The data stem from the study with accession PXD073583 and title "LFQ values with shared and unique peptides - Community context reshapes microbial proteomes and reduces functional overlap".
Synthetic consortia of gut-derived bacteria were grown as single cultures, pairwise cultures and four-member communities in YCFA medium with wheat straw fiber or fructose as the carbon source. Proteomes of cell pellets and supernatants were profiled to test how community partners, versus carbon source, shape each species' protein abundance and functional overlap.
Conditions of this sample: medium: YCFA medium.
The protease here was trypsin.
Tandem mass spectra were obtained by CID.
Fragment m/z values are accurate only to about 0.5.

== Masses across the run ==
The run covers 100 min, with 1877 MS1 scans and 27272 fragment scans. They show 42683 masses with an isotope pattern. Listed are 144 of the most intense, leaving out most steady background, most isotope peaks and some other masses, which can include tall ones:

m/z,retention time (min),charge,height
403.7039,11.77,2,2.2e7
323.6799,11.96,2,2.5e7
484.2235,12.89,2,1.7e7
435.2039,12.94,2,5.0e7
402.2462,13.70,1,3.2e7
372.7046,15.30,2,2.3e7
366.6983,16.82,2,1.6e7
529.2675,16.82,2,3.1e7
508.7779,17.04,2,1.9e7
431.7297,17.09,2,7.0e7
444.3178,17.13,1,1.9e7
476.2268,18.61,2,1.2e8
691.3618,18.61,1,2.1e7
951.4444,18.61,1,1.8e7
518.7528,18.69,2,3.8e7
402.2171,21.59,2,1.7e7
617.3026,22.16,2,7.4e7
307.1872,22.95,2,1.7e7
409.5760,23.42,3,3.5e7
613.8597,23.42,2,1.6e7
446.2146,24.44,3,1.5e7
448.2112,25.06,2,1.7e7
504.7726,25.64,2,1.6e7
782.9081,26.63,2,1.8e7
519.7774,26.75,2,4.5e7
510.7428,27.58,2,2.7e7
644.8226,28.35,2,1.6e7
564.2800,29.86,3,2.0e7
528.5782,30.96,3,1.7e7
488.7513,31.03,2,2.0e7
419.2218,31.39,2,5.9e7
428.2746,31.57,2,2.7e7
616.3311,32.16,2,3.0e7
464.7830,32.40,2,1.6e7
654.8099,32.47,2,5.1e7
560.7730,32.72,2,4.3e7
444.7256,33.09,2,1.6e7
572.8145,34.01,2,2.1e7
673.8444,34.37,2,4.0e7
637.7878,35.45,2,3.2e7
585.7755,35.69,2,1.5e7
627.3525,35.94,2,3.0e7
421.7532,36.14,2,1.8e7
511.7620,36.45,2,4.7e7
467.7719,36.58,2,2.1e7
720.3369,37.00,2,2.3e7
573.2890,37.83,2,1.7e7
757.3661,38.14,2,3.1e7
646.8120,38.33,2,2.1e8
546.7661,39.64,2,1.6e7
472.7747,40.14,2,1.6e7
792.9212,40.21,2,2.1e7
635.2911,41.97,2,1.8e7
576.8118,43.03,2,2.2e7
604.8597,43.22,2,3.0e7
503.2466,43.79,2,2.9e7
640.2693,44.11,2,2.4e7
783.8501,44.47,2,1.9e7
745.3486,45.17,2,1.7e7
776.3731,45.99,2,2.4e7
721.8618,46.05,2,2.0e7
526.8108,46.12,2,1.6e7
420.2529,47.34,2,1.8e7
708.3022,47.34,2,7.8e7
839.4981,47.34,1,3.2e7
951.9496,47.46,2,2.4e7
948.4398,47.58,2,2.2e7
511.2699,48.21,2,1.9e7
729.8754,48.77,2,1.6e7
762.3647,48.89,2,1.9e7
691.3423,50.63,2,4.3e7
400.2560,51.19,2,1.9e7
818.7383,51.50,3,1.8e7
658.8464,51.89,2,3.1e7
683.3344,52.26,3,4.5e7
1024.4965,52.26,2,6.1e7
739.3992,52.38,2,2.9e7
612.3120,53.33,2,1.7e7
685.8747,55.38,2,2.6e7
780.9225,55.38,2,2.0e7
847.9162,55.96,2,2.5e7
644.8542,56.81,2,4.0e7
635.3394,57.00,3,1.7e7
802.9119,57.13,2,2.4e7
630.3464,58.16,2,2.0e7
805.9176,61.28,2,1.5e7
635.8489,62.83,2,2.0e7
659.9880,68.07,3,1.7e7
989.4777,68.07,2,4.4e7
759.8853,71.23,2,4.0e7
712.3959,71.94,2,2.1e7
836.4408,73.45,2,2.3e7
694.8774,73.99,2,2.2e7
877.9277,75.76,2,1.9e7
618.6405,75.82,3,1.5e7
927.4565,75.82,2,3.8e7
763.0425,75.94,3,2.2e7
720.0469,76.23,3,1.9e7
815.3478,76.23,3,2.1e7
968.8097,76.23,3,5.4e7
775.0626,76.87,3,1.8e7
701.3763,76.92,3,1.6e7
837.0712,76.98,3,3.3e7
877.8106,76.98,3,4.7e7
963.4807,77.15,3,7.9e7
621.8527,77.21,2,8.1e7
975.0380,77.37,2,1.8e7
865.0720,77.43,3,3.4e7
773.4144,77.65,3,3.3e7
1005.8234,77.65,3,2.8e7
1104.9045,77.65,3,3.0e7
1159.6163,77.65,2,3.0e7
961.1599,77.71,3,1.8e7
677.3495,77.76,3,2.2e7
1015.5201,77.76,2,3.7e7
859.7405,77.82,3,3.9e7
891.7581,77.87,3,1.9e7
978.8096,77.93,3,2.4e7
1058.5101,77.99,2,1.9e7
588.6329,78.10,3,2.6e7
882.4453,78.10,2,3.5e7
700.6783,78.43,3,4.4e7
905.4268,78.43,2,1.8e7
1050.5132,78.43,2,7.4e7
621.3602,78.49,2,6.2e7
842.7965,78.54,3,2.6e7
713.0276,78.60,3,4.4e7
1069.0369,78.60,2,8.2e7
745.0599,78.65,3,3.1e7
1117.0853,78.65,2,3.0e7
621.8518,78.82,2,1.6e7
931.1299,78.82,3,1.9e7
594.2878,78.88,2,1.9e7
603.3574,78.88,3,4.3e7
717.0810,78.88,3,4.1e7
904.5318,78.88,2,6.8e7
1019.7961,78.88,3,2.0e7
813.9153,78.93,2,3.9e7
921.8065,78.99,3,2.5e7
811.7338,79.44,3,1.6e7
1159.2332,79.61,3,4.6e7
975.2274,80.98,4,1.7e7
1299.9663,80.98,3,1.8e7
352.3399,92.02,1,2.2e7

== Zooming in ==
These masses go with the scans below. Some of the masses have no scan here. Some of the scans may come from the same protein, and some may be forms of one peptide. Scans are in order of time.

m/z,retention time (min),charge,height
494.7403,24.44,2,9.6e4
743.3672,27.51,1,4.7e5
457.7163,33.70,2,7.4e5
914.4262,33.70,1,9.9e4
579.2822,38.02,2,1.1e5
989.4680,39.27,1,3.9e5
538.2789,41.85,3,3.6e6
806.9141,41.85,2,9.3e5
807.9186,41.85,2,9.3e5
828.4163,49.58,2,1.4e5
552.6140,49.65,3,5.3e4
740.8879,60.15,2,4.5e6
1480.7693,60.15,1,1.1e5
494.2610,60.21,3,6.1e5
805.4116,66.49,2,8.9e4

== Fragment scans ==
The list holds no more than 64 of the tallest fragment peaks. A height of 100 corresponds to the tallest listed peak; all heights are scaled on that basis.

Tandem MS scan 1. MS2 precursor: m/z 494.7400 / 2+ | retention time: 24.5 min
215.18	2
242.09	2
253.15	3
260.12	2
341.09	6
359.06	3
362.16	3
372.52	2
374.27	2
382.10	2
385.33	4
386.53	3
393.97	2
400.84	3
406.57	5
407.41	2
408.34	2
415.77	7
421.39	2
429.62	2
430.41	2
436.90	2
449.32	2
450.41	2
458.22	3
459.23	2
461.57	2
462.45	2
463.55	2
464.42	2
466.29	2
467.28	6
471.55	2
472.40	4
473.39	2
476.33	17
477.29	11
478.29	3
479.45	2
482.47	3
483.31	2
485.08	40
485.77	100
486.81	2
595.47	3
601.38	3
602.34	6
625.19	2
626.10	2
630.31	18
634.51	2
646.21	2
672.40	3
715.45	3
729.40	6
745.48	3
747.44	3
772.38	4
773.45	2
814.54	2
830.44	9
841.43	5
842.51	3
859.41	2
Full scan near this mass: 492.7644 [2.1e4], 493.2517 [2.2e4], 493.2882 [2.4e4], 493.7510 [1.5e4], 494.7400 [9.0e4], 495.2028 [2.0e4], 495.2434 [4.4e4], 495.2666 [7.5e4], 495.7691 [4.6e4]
Peak assignments: y6++ 415.77 | y3 467.28 | parent-H2O++ 485.77 | y4 630.31 | y5 729.40 | b7 814.54 | y6 830.44
What it could be:
  SATVYYER | 98%
From: Glycosyltransferase involved in cell wall bisynthesis (SAMN02745229_03875, A0A1M6FAJ6, Butyrivibrio fibrisolvens)

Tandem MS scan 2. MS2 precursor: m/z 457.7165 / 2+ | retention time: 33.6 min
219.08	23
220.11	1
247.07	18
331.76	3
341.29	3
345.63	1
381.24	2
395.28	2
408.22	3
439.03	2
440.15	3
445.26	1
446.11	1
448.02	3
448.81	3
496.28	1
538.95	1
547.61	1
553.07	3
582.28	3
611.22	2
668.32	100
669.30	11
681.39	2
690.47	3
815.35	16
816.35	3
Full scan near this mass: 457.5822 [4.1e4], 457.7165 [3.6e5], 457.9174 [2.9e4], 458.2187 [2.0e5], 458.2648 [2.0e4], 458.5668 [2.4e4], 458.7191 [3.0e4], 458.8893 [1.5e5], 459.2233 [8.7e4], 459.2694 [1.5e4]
Peak assignments: a2 219.08 | b2 247.07 | y3 381.24 | y7++ 408.22 | parent-H2O++ 448.81 | y6 668.32 | y6 isotope 669.30 | y7 815.35 | y7 isotope 816.35
What it could be:
  VFGDDAYK | 99%
From: 3-oxoacyl-[acyl-carrier-protein] synthase 2 (SAMN02745229_03178, A0A1M6BL05, Butyrivibrio fibrisolvens)

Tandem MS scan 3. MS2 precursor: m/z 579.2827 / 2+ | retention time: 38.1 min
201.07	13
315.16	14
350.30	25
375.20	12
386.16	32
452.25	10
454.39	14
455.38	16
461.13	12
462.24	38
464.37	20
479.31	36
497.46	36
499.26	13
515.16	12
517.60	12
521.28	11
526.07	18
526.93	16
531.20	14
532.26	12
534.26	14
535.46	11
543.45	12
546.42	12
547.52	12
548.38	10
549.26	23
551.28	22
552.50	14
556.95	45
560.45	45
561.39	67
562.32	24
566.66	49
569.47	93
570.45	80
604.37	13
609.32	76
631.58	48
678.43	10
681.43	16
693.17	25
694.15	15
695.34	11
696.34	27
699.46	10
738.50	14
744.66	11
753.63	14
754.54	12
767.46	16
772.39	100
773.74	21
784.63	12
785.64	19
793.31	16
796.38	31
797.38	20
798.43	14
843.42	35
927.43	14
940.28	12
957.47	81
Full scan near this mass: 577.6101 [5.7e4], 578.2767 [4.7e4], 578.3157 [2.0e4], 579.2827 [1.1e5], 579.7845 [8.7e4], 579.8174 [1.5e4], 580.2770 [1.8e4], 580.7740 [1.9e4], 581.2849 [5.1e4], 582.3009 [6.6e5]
Peak assignments: b2 201.07 | b3 315.16 | y3 375.20 | b4 386.16 | y4 462.24 | y8++ 479.31 | a5 521.28 | b5-H2O 531.20 | b5 549.26 | y5 609.32 | b6-H2O 678.43 | b6 696.34 | y6 772.39 | y7 843.42 | y8 957.47
What it could be:
  SLNAYFSNNK | 99%
From: Uncharacterized protein (SAMN02745229_03595, A0A1M6DTM4, Butyrivibrio fibrisolvens)

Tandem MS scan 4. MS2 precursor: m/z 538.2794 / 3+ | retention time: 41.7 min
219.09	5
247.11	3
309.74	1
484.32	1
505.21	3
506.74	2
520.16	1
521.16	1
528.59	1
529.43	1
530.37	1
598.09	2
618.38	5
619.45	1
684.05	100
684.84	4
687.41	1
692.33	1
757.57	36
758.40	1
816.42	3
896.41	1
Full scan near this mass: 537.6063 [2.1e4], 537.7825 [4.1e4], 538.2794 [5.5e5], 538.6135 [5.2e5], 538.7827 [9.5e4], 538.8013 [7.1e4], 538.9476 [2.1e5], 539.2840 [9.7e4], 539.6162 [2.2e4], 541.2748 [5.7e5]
Peak assignments: a2 219.09 | b2 247.11 | y11++ 598.09 | y6 618.38 | y6 isotope 619.45 | y13++ 684.05 | y14++ 757.57 | b8 896.41
What it could be:
  VFGDDAYKVPVSSTK | 99%
From: 3-oxoacyl-[acyl-carrier-protein] synthase 2 (SAMN02745229_03178, A0A1M6BL05, Butyrivibrio fibrisolvens)

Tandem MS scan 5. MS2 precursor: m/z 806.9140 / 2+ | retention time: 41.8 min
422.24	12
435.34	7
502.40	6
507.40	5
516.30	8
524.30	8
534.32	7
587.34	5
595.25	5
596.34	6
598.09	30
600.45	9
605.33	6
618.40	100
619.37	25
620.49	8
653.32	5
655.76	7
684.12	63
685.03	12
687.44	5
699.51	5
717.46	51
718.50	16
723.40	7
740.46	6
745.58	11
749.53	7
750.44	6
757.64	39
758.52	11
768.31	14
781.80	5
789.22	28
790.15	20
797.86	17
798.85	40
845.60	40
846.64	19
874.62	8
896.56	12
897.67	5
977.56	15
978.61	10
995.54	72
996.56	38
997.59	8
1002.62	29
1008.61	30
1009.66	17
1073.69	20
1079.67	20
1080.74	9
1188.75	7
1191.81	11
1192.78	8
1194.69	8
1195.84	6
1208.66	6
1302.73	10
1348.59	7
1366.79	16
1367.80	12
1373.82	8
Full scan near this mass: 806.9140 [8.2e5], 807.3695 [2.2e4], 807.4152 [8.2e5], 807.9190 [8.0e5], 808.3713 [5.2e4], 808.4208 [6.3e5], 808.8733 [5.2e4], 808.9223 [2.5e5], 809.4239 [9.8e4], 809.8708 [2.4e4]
Same neutral mass as scan 4, in a different charge state and at about the same time. The peaks in common include scan 4's b8, y6, y11++, y13++ and y14++.
Peak assignments: y4 422.24 | b5-H2O 516.30 | b5 534.32 | b6-H2O 587.34 | b11++ 596.34 | y11++ 598.09 | y6-H2O 600.45 | b6 605.33 | y6 618.40 | y6 isotope 619.37 | y13++ 684.12 | y7-H2O 699.51 | y7 717.46 | y7 isotope 718.50 | a7 740.46 | y14++ 757.64 | b7 768.31 | parent-H2O++ 797.86 | parent-NH3++ 798.85 | y8 845.60 | y8 isotope 846.64 | b8 896.56 | b8 isotope 897.67 | b9-H2O 977.56 | b9-H2O isotope 978.61 | b9 995.54 | b9 isotope 996.56 | y9 1008.61 | y9 isotope 1009.66 | y10 1079.67 | y10 isotope 1080.74 | y11 1194.69 | y11 isotope 1195.84 | y13 1366.79 | y13 isotope 1367.80
What it could be:
  VFGDDAYKVPVSSTK | 99%
From: 3-oxoacyl-[acyl-carrier-protein] synthase 2 (SAMN02745229_03178, A0A1M6BL05, Butyrivibrio fibrisolvens)

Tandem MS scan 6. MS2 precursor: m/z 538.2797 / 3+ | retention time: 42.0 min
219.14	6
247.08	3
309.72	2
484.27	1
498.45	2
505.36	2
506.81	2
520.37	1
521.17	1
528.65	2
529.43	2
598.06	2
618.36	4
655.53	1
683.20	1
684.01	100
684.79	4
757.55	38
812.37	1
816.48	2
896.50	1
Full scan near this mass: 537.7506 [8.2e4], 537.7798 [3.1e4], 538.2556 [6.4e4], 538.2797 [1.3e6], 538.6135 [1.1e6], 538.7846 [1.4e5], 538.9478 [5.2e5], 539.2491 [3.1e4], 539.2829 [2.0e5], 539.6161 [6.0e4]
The same precursor as scan 4 and at about the same time. Shared peaks include that scan's b2, y6, y13++ and y14++.
Peak assignments: a2 219.14 | b2 247.08 | y6 618.36 | y13++ 684.01 | y14++ 757.55
What it could be:
  VFGDDAYKVPVSSTK | 99%
From: 3-oxoacyl-[acyl-carrier-protein] synthase 2 (SAMN02745229_03178, A0A1M6BL05, Butyrivibrio fibrisolvens)

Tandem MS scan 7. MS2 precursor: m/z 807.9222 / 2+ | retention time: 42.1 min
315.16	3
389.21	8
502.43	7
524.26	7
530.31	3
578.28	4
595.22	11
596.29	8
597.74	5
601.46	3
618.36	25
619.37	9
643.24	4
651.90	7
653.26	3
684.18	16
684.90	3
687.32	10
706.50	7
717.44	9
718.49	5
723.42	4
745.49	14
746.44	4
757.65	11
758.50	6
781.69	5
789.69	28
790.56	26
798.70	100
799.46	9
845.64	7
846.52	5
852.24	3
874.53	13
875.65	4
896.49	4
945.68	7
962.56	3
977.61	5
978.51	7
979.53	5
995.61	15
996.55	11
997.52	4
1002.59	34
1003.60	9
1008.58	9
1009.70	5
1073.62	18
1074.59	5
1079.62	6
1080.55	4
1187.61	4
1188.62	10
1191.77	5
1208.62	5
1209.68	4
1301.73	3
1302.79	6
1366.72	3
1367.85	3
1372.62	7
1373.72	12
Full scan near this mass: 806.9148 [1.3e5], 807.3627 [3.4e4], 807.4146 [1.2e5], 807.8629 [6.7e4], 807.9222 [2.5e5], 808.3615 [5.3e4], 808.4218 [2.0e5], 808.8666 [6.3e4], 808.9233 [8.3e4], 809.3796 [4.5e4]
Peak assignments: y6-NH3 601.46 | y6 618.36 | y6 isotope 619.37 | y13++ 684.18 | y7 717.44 | y7 isotope 718.49 | y14++ 757.65 | y8 845.64 | y8 isotope 846.52 | b8 896.49 | b9-H2O 977.61 | b9-NH3 978.51 | b9-NH3 isotope 979.53 | b9 995.61 | b9 isotope 996.55 | y9 1008.58 | y9 isotope 1009.70 | y10 1079.62 | y10 isotope 1080.55 | b11 1191.77 | y13 1366.72 | y13 isotope 1367.85
What it could be:
  VFGDDAYKVPVSSTK via the M+2 peak | 90%
From: 3-oxoacyl-[acyl-carrier-protein] synthase 2 (SAMN02745229_03178, A0A1M6BL05, Butyrivibrio fibrisolvens)

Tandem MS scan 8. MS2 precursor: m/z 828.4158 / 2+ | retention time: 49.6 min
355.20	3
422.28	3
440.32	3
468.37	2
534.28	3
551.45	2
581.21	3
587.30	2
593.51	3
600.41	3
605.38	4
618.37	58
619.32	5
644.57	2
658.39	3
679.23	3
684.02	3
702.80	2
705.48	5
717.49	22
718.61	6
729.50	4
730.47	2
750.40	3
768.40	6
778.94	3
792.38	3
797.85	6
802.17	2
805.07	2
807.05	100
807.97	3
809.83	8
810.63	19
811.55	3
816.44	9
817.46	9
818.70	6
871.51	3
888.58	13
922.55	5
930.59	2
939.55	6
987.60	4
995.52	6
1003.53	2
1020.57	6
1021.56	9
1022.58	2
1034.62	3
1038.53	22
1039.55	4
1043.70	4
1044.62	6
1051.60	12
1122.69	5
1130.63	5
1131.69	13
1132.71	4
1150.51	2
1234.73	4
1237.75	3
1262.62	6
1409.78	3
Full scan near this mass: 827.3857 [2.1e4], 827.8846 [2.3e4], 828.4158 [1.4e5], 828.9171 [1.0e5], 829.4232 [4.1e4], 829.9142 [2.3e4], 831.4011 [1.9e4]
Relative to scan 4, the neutral mass is about 43.00 Da heavier. Shared peaks include scan 4's y6. Moved by the same mass, divided by the ion's charge: that scan's b8 to 939.55, y14++ to 778.94.
Peak assignments: y4 422.28 | b5 534.28 | b6-H2O 587.30 | y6-H2O 600.41 | b6 605.38 | y6 618.37 | y6 isotope 619.32 | y7 717.49 | y7 isotope 718.61 | b7-H2O 750.40 | b7 768.40 | y14++ 778.94 | y8-NH3 871.51 | y8 888.58 | b8-NH3 922.55 | b8 939.55 | b9-H2O 1020.57 | b9-NH3 1021.56 | b9-NH3 isotope 1022.58 | y9-NH3 1034.62 | b9 1038.53 | b9 isotope 1039.55 | y9 1051.60 | y10 1122.69 | b11 1234.73 | y11 1237.75 | y13 1409.78
What it could be:
  VFGDDAYK(carb)VPVSSTK | 90%
From: 3-oxoacyl-[acyl-carrier-protein] synthase 2 (SAMN02745229_03178, A0A1M6BL05, Butyrivibrio fibrisolvens)

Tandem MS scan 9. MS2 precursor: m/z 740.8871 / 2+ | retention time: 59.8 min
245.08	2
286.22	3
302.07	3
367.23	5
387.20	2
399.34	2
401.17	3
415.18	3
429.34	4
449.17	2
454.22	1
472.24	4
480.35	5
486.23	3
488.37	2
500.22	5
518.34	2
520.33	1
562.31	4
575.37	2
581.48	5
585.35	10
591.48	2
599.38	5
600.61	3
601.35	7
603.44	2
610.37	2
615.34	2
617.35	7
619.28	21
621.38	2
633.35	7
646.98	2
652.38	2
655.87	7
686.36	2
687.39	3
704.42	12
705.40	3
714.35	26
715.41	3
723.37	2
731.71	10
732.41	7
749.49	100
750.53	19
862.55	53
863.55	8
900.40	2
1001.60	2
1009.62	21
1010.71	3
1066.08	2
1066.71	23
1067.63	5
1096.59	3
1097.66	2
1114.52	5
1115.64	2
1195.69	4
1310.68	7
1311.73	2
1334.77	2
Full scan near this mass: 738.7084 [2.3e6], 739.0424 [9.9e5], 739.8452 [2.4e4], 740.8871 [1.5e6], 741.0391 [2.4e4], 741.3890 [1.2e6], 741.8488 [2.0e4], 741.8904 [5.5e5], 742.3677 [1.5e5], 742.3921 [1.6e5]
Peak assignments: b3 286.22 | y3 367.23 | b4 415.18 | b5-H2O 454.22 | b5 472.24 | y4 480.35 | y5 581.48 | b6-H2O 601.35 | b6 619.28 | y6 652.38 | y12++ 655.87 | a7 704.42 | b7-H2O 714.35 | parent-H2O++ 731.71 | y7 749.49 | y7 isotope 750.53 | y8 862.55 | y8 isotope 863.55 | b9 900.40 | b10 1001.60 | y9 1009.62 | y9 isotope 1010.71 | y10 1066.71 | y10 isotope 1067.63 | b11-H2O 1096.59 | b11-H2O isotope 1097.66 | b11 1114.52 | b11 isotope 1115.64 | y11 1195.69 | y12 1310.68 | y12 isotope 1311.73 | b13 1334.77
What it could be:
  AVDEGFIPATIGYK | 99%
From: 3-oxoacyl-[acyl-carrier-protein] synthase 2 (SAMN02745229_03178, A0A1M6BL05, Butyrivibrio fibrisolvens)

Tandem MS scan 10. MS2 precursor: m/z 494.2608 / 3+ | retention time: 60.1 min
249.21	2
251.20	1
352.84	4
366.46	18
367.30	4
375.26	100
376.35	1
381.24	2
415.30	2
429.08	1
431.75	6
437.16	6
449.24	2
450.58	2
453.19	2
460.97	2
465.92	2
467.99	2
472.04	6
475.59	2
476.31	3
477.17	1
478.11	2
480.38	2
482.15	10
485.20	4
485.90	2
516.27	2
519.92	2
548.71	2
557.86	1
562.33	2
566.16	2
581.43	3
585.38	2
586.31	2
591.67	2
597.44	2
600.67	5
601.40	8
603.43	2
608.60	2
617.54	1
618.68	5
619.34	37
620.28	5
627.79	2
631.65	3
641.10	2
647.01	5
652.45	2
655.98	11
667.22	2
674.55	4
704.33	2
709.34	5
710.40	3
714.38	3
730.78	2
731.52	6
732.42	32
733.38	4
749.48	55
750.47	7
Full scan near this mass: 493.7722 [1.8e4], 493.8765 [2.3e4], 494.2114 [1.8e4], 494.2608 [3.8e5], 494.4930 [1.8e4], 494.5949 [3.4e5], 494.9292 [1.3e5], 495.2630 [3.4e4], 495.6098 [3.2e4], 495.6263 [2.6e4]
Same neutral mass as scan 9, in a different charge state and at about the same time. The peaks in common include that scan's b6, y5, y6, y7 and y12++.
Peak assignments: y7-H2O++ or b7++ 366.46 | y7++ 375.26 | y5 581.43 | b6 619.34 | b6 isotope 620.28 | y6 652.45 | y12++ 655.98 | b7-H2O 714.38 | b7 732.42 | b7 isotope 733.38 | y7 749.48 | y7 isotope 750.47
What it could be:
  AVDEGFIPATIGYK | 99%
From: 3-oxoacyl-[acyl-carrier-protein] synthase 2 (SAMN02745229_03178, A0A1M6BL05, Butyrivibrio fibrisolvens)

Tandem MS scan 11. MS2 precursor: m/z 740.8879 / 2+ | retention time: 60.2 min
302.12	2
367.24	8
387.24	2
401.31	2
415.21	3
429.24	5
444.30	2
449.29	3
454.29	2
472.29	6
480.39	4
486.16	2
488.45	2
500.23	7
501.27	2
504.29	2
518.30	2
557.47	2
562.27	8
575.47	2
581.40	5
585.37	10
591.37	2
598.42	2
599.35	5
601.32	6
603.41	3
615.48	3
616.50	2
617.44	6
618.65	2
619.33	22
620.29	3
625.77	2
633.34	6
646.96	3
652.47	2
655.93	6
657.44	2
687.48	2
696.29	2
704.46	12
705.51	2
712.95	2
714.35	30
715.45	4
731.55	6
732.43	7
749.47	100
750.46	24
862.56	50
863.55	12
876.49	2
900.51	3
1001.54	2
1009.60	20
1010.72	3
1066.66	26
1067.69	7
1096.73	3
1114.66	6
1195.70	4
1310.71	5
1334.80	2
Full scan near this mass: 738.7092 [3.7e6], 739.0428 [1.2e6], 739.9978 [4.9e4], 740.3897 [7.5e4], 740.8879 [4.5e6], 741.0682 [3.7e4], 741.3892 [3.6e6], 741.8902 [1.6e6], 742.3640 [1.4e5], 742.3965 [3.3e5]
Same neutral mass as scan 10, in a different charge state and at about the same time. The peaks in common include scan 10's b6, y5, y6, y7 and y12++.
Peak assignments: y3 367.24 | a4 387.24 | b4 415.21 | b5-H2O 454.29 | b5 472.29 | y4 480.39 | y5 581.40 | b6-H2O 601.32 | b6 619.33 | b6 isotope 620.29 | y6 652.47 | y12++ 655.93 | a7 704.46 | b7-H2O 714.35 | b7-H2O isotope 715.45 | y7-H2O 731.55 | y7 749.47 | y7 isotope 750.46 | y8 862.56 | y8 isotope 863.55 | b9 900.51 | b10 1001.54 | y9 1009.60 | y9 isotope 1010.72 | y10 1066.66 | y10 isotope 1067.69 | b11-H2O 1096.73 | b11 1114.66 | y11 1195.70 | y12 1310.71 | b13 1334.80
What it could be:
  AVDEGFIPATIGYK | 99%
From: 3-oxoacyl-[acyl-carrier-protein] synthase 2 (SAMN02745229_03178, A0A1M6BL05, Butyrivibrio fibrisolvens)

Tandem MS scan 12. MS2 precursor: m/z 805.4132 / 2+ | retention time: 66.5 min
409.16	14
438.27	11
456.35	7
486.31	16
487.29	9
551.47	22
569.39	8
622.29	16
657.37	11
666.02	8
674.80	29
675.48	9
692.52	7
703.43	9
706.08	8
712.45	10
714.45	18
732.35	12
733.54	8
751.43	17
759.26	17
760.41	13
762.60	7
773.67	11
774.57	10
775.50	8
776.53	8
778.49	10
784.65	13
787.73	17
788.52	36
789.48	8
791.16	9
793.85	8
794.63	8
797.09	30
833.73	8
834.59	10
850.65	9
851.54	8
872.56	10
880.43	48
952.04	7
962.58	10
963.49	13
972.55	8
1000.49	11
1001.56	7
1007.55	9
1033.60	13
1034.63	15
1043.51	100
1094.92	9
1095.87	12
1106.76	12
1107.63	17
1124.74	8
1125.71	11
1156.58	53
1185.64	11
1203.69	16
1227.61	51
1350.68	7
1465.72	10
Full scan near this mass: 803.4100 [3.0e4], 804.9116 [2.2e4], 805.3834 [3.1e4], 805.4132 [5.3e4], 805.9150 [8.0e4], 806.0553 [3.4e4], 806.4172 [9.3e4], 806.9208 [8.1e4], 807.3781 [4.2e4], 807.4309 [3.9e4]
Peak assignments: no ion series assigned
What it could be: not identified

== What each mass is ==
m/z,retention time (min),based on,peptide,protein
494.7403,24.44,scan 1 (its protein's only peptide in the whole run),SATVYYER,Glycosyltransferase involved in cell wall bisynthesis (A0A1M6FAJ6) (rests on one peptide)
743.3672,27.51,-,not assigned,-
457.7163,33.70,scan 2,VFGDDAYK,3-oxoacyl-[acyl-carrier-protein] synthase 2 (A0A1M6BL05)
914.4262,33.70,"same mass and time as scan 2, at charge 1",VFGDDAYK,3-oxoacyl-[acyl-carrier-protein] synthase 2 (A0A1M6BL05)
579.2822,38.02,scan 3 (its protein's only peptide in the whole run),SLNAYFSNNK,Uncharacterized protein (A0A1M6DTM4) (rests on one peptide)
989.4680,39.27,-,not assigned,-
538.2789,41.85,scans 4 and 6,VFGDDAYKVPVSSTK,3-oxoacyl-[acyl-carrier-protein] synthase 2 (A0A1M6BL05)
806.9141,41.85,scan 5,VFGDDAYKVPVSSTK,3-oxoacyl-[acyl-carrier-protein] synthase 2 (A0A1M6BL05)
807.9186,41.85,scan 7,VFGDDAYKVPVSSTK via the M+2 peak,3-oxoacyl-[acyl-carrier-protein] synthase 2 (A0A1M6BL05)
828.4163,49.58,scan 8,VFGDDAYK(carb)VPVSSTK,3-oxoacyl-[acyl-carrier-protein] synthase 2 (A0A1M6BL05)
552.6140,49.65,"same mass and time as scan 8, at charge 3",VFGDDAYK(carb)VPVSSTK,3-oxoacyl-[acyl-carrier-protein] synthase 2 (A0A1M6BL05)
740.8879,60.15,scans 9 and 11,AVDEGFIPATIGYK,3-oxoacyl-[acyl-carrier-protein] synthase 2 (A0A1M6BL05)
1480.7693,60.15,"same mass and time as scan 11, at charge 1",AVDEGFIPATIGYK,3-oxoacyl-[acyl-carrier-protein] synthase 2 (A0A1M6BL05)
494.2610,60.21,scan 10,AVDEGFIPATIGYK,3-oxoacyl-[acyl-carrier-protein] synthase 2 (A0A1M6BL05)
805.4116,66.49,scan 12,not assigned,-

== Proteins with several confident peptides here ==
- Scans 2, 4, 5, 6, 7, 8, 9, 10 and 11: 3 peptides of 3-oxoacyl-[acyl-carrier-protein] synthase 2 (SAMN02745229_03178, A0A1M6BL05, Butyrivibrio fibrisolvens). These scans cover residues 337-351 and 372-385 of its 429 residues.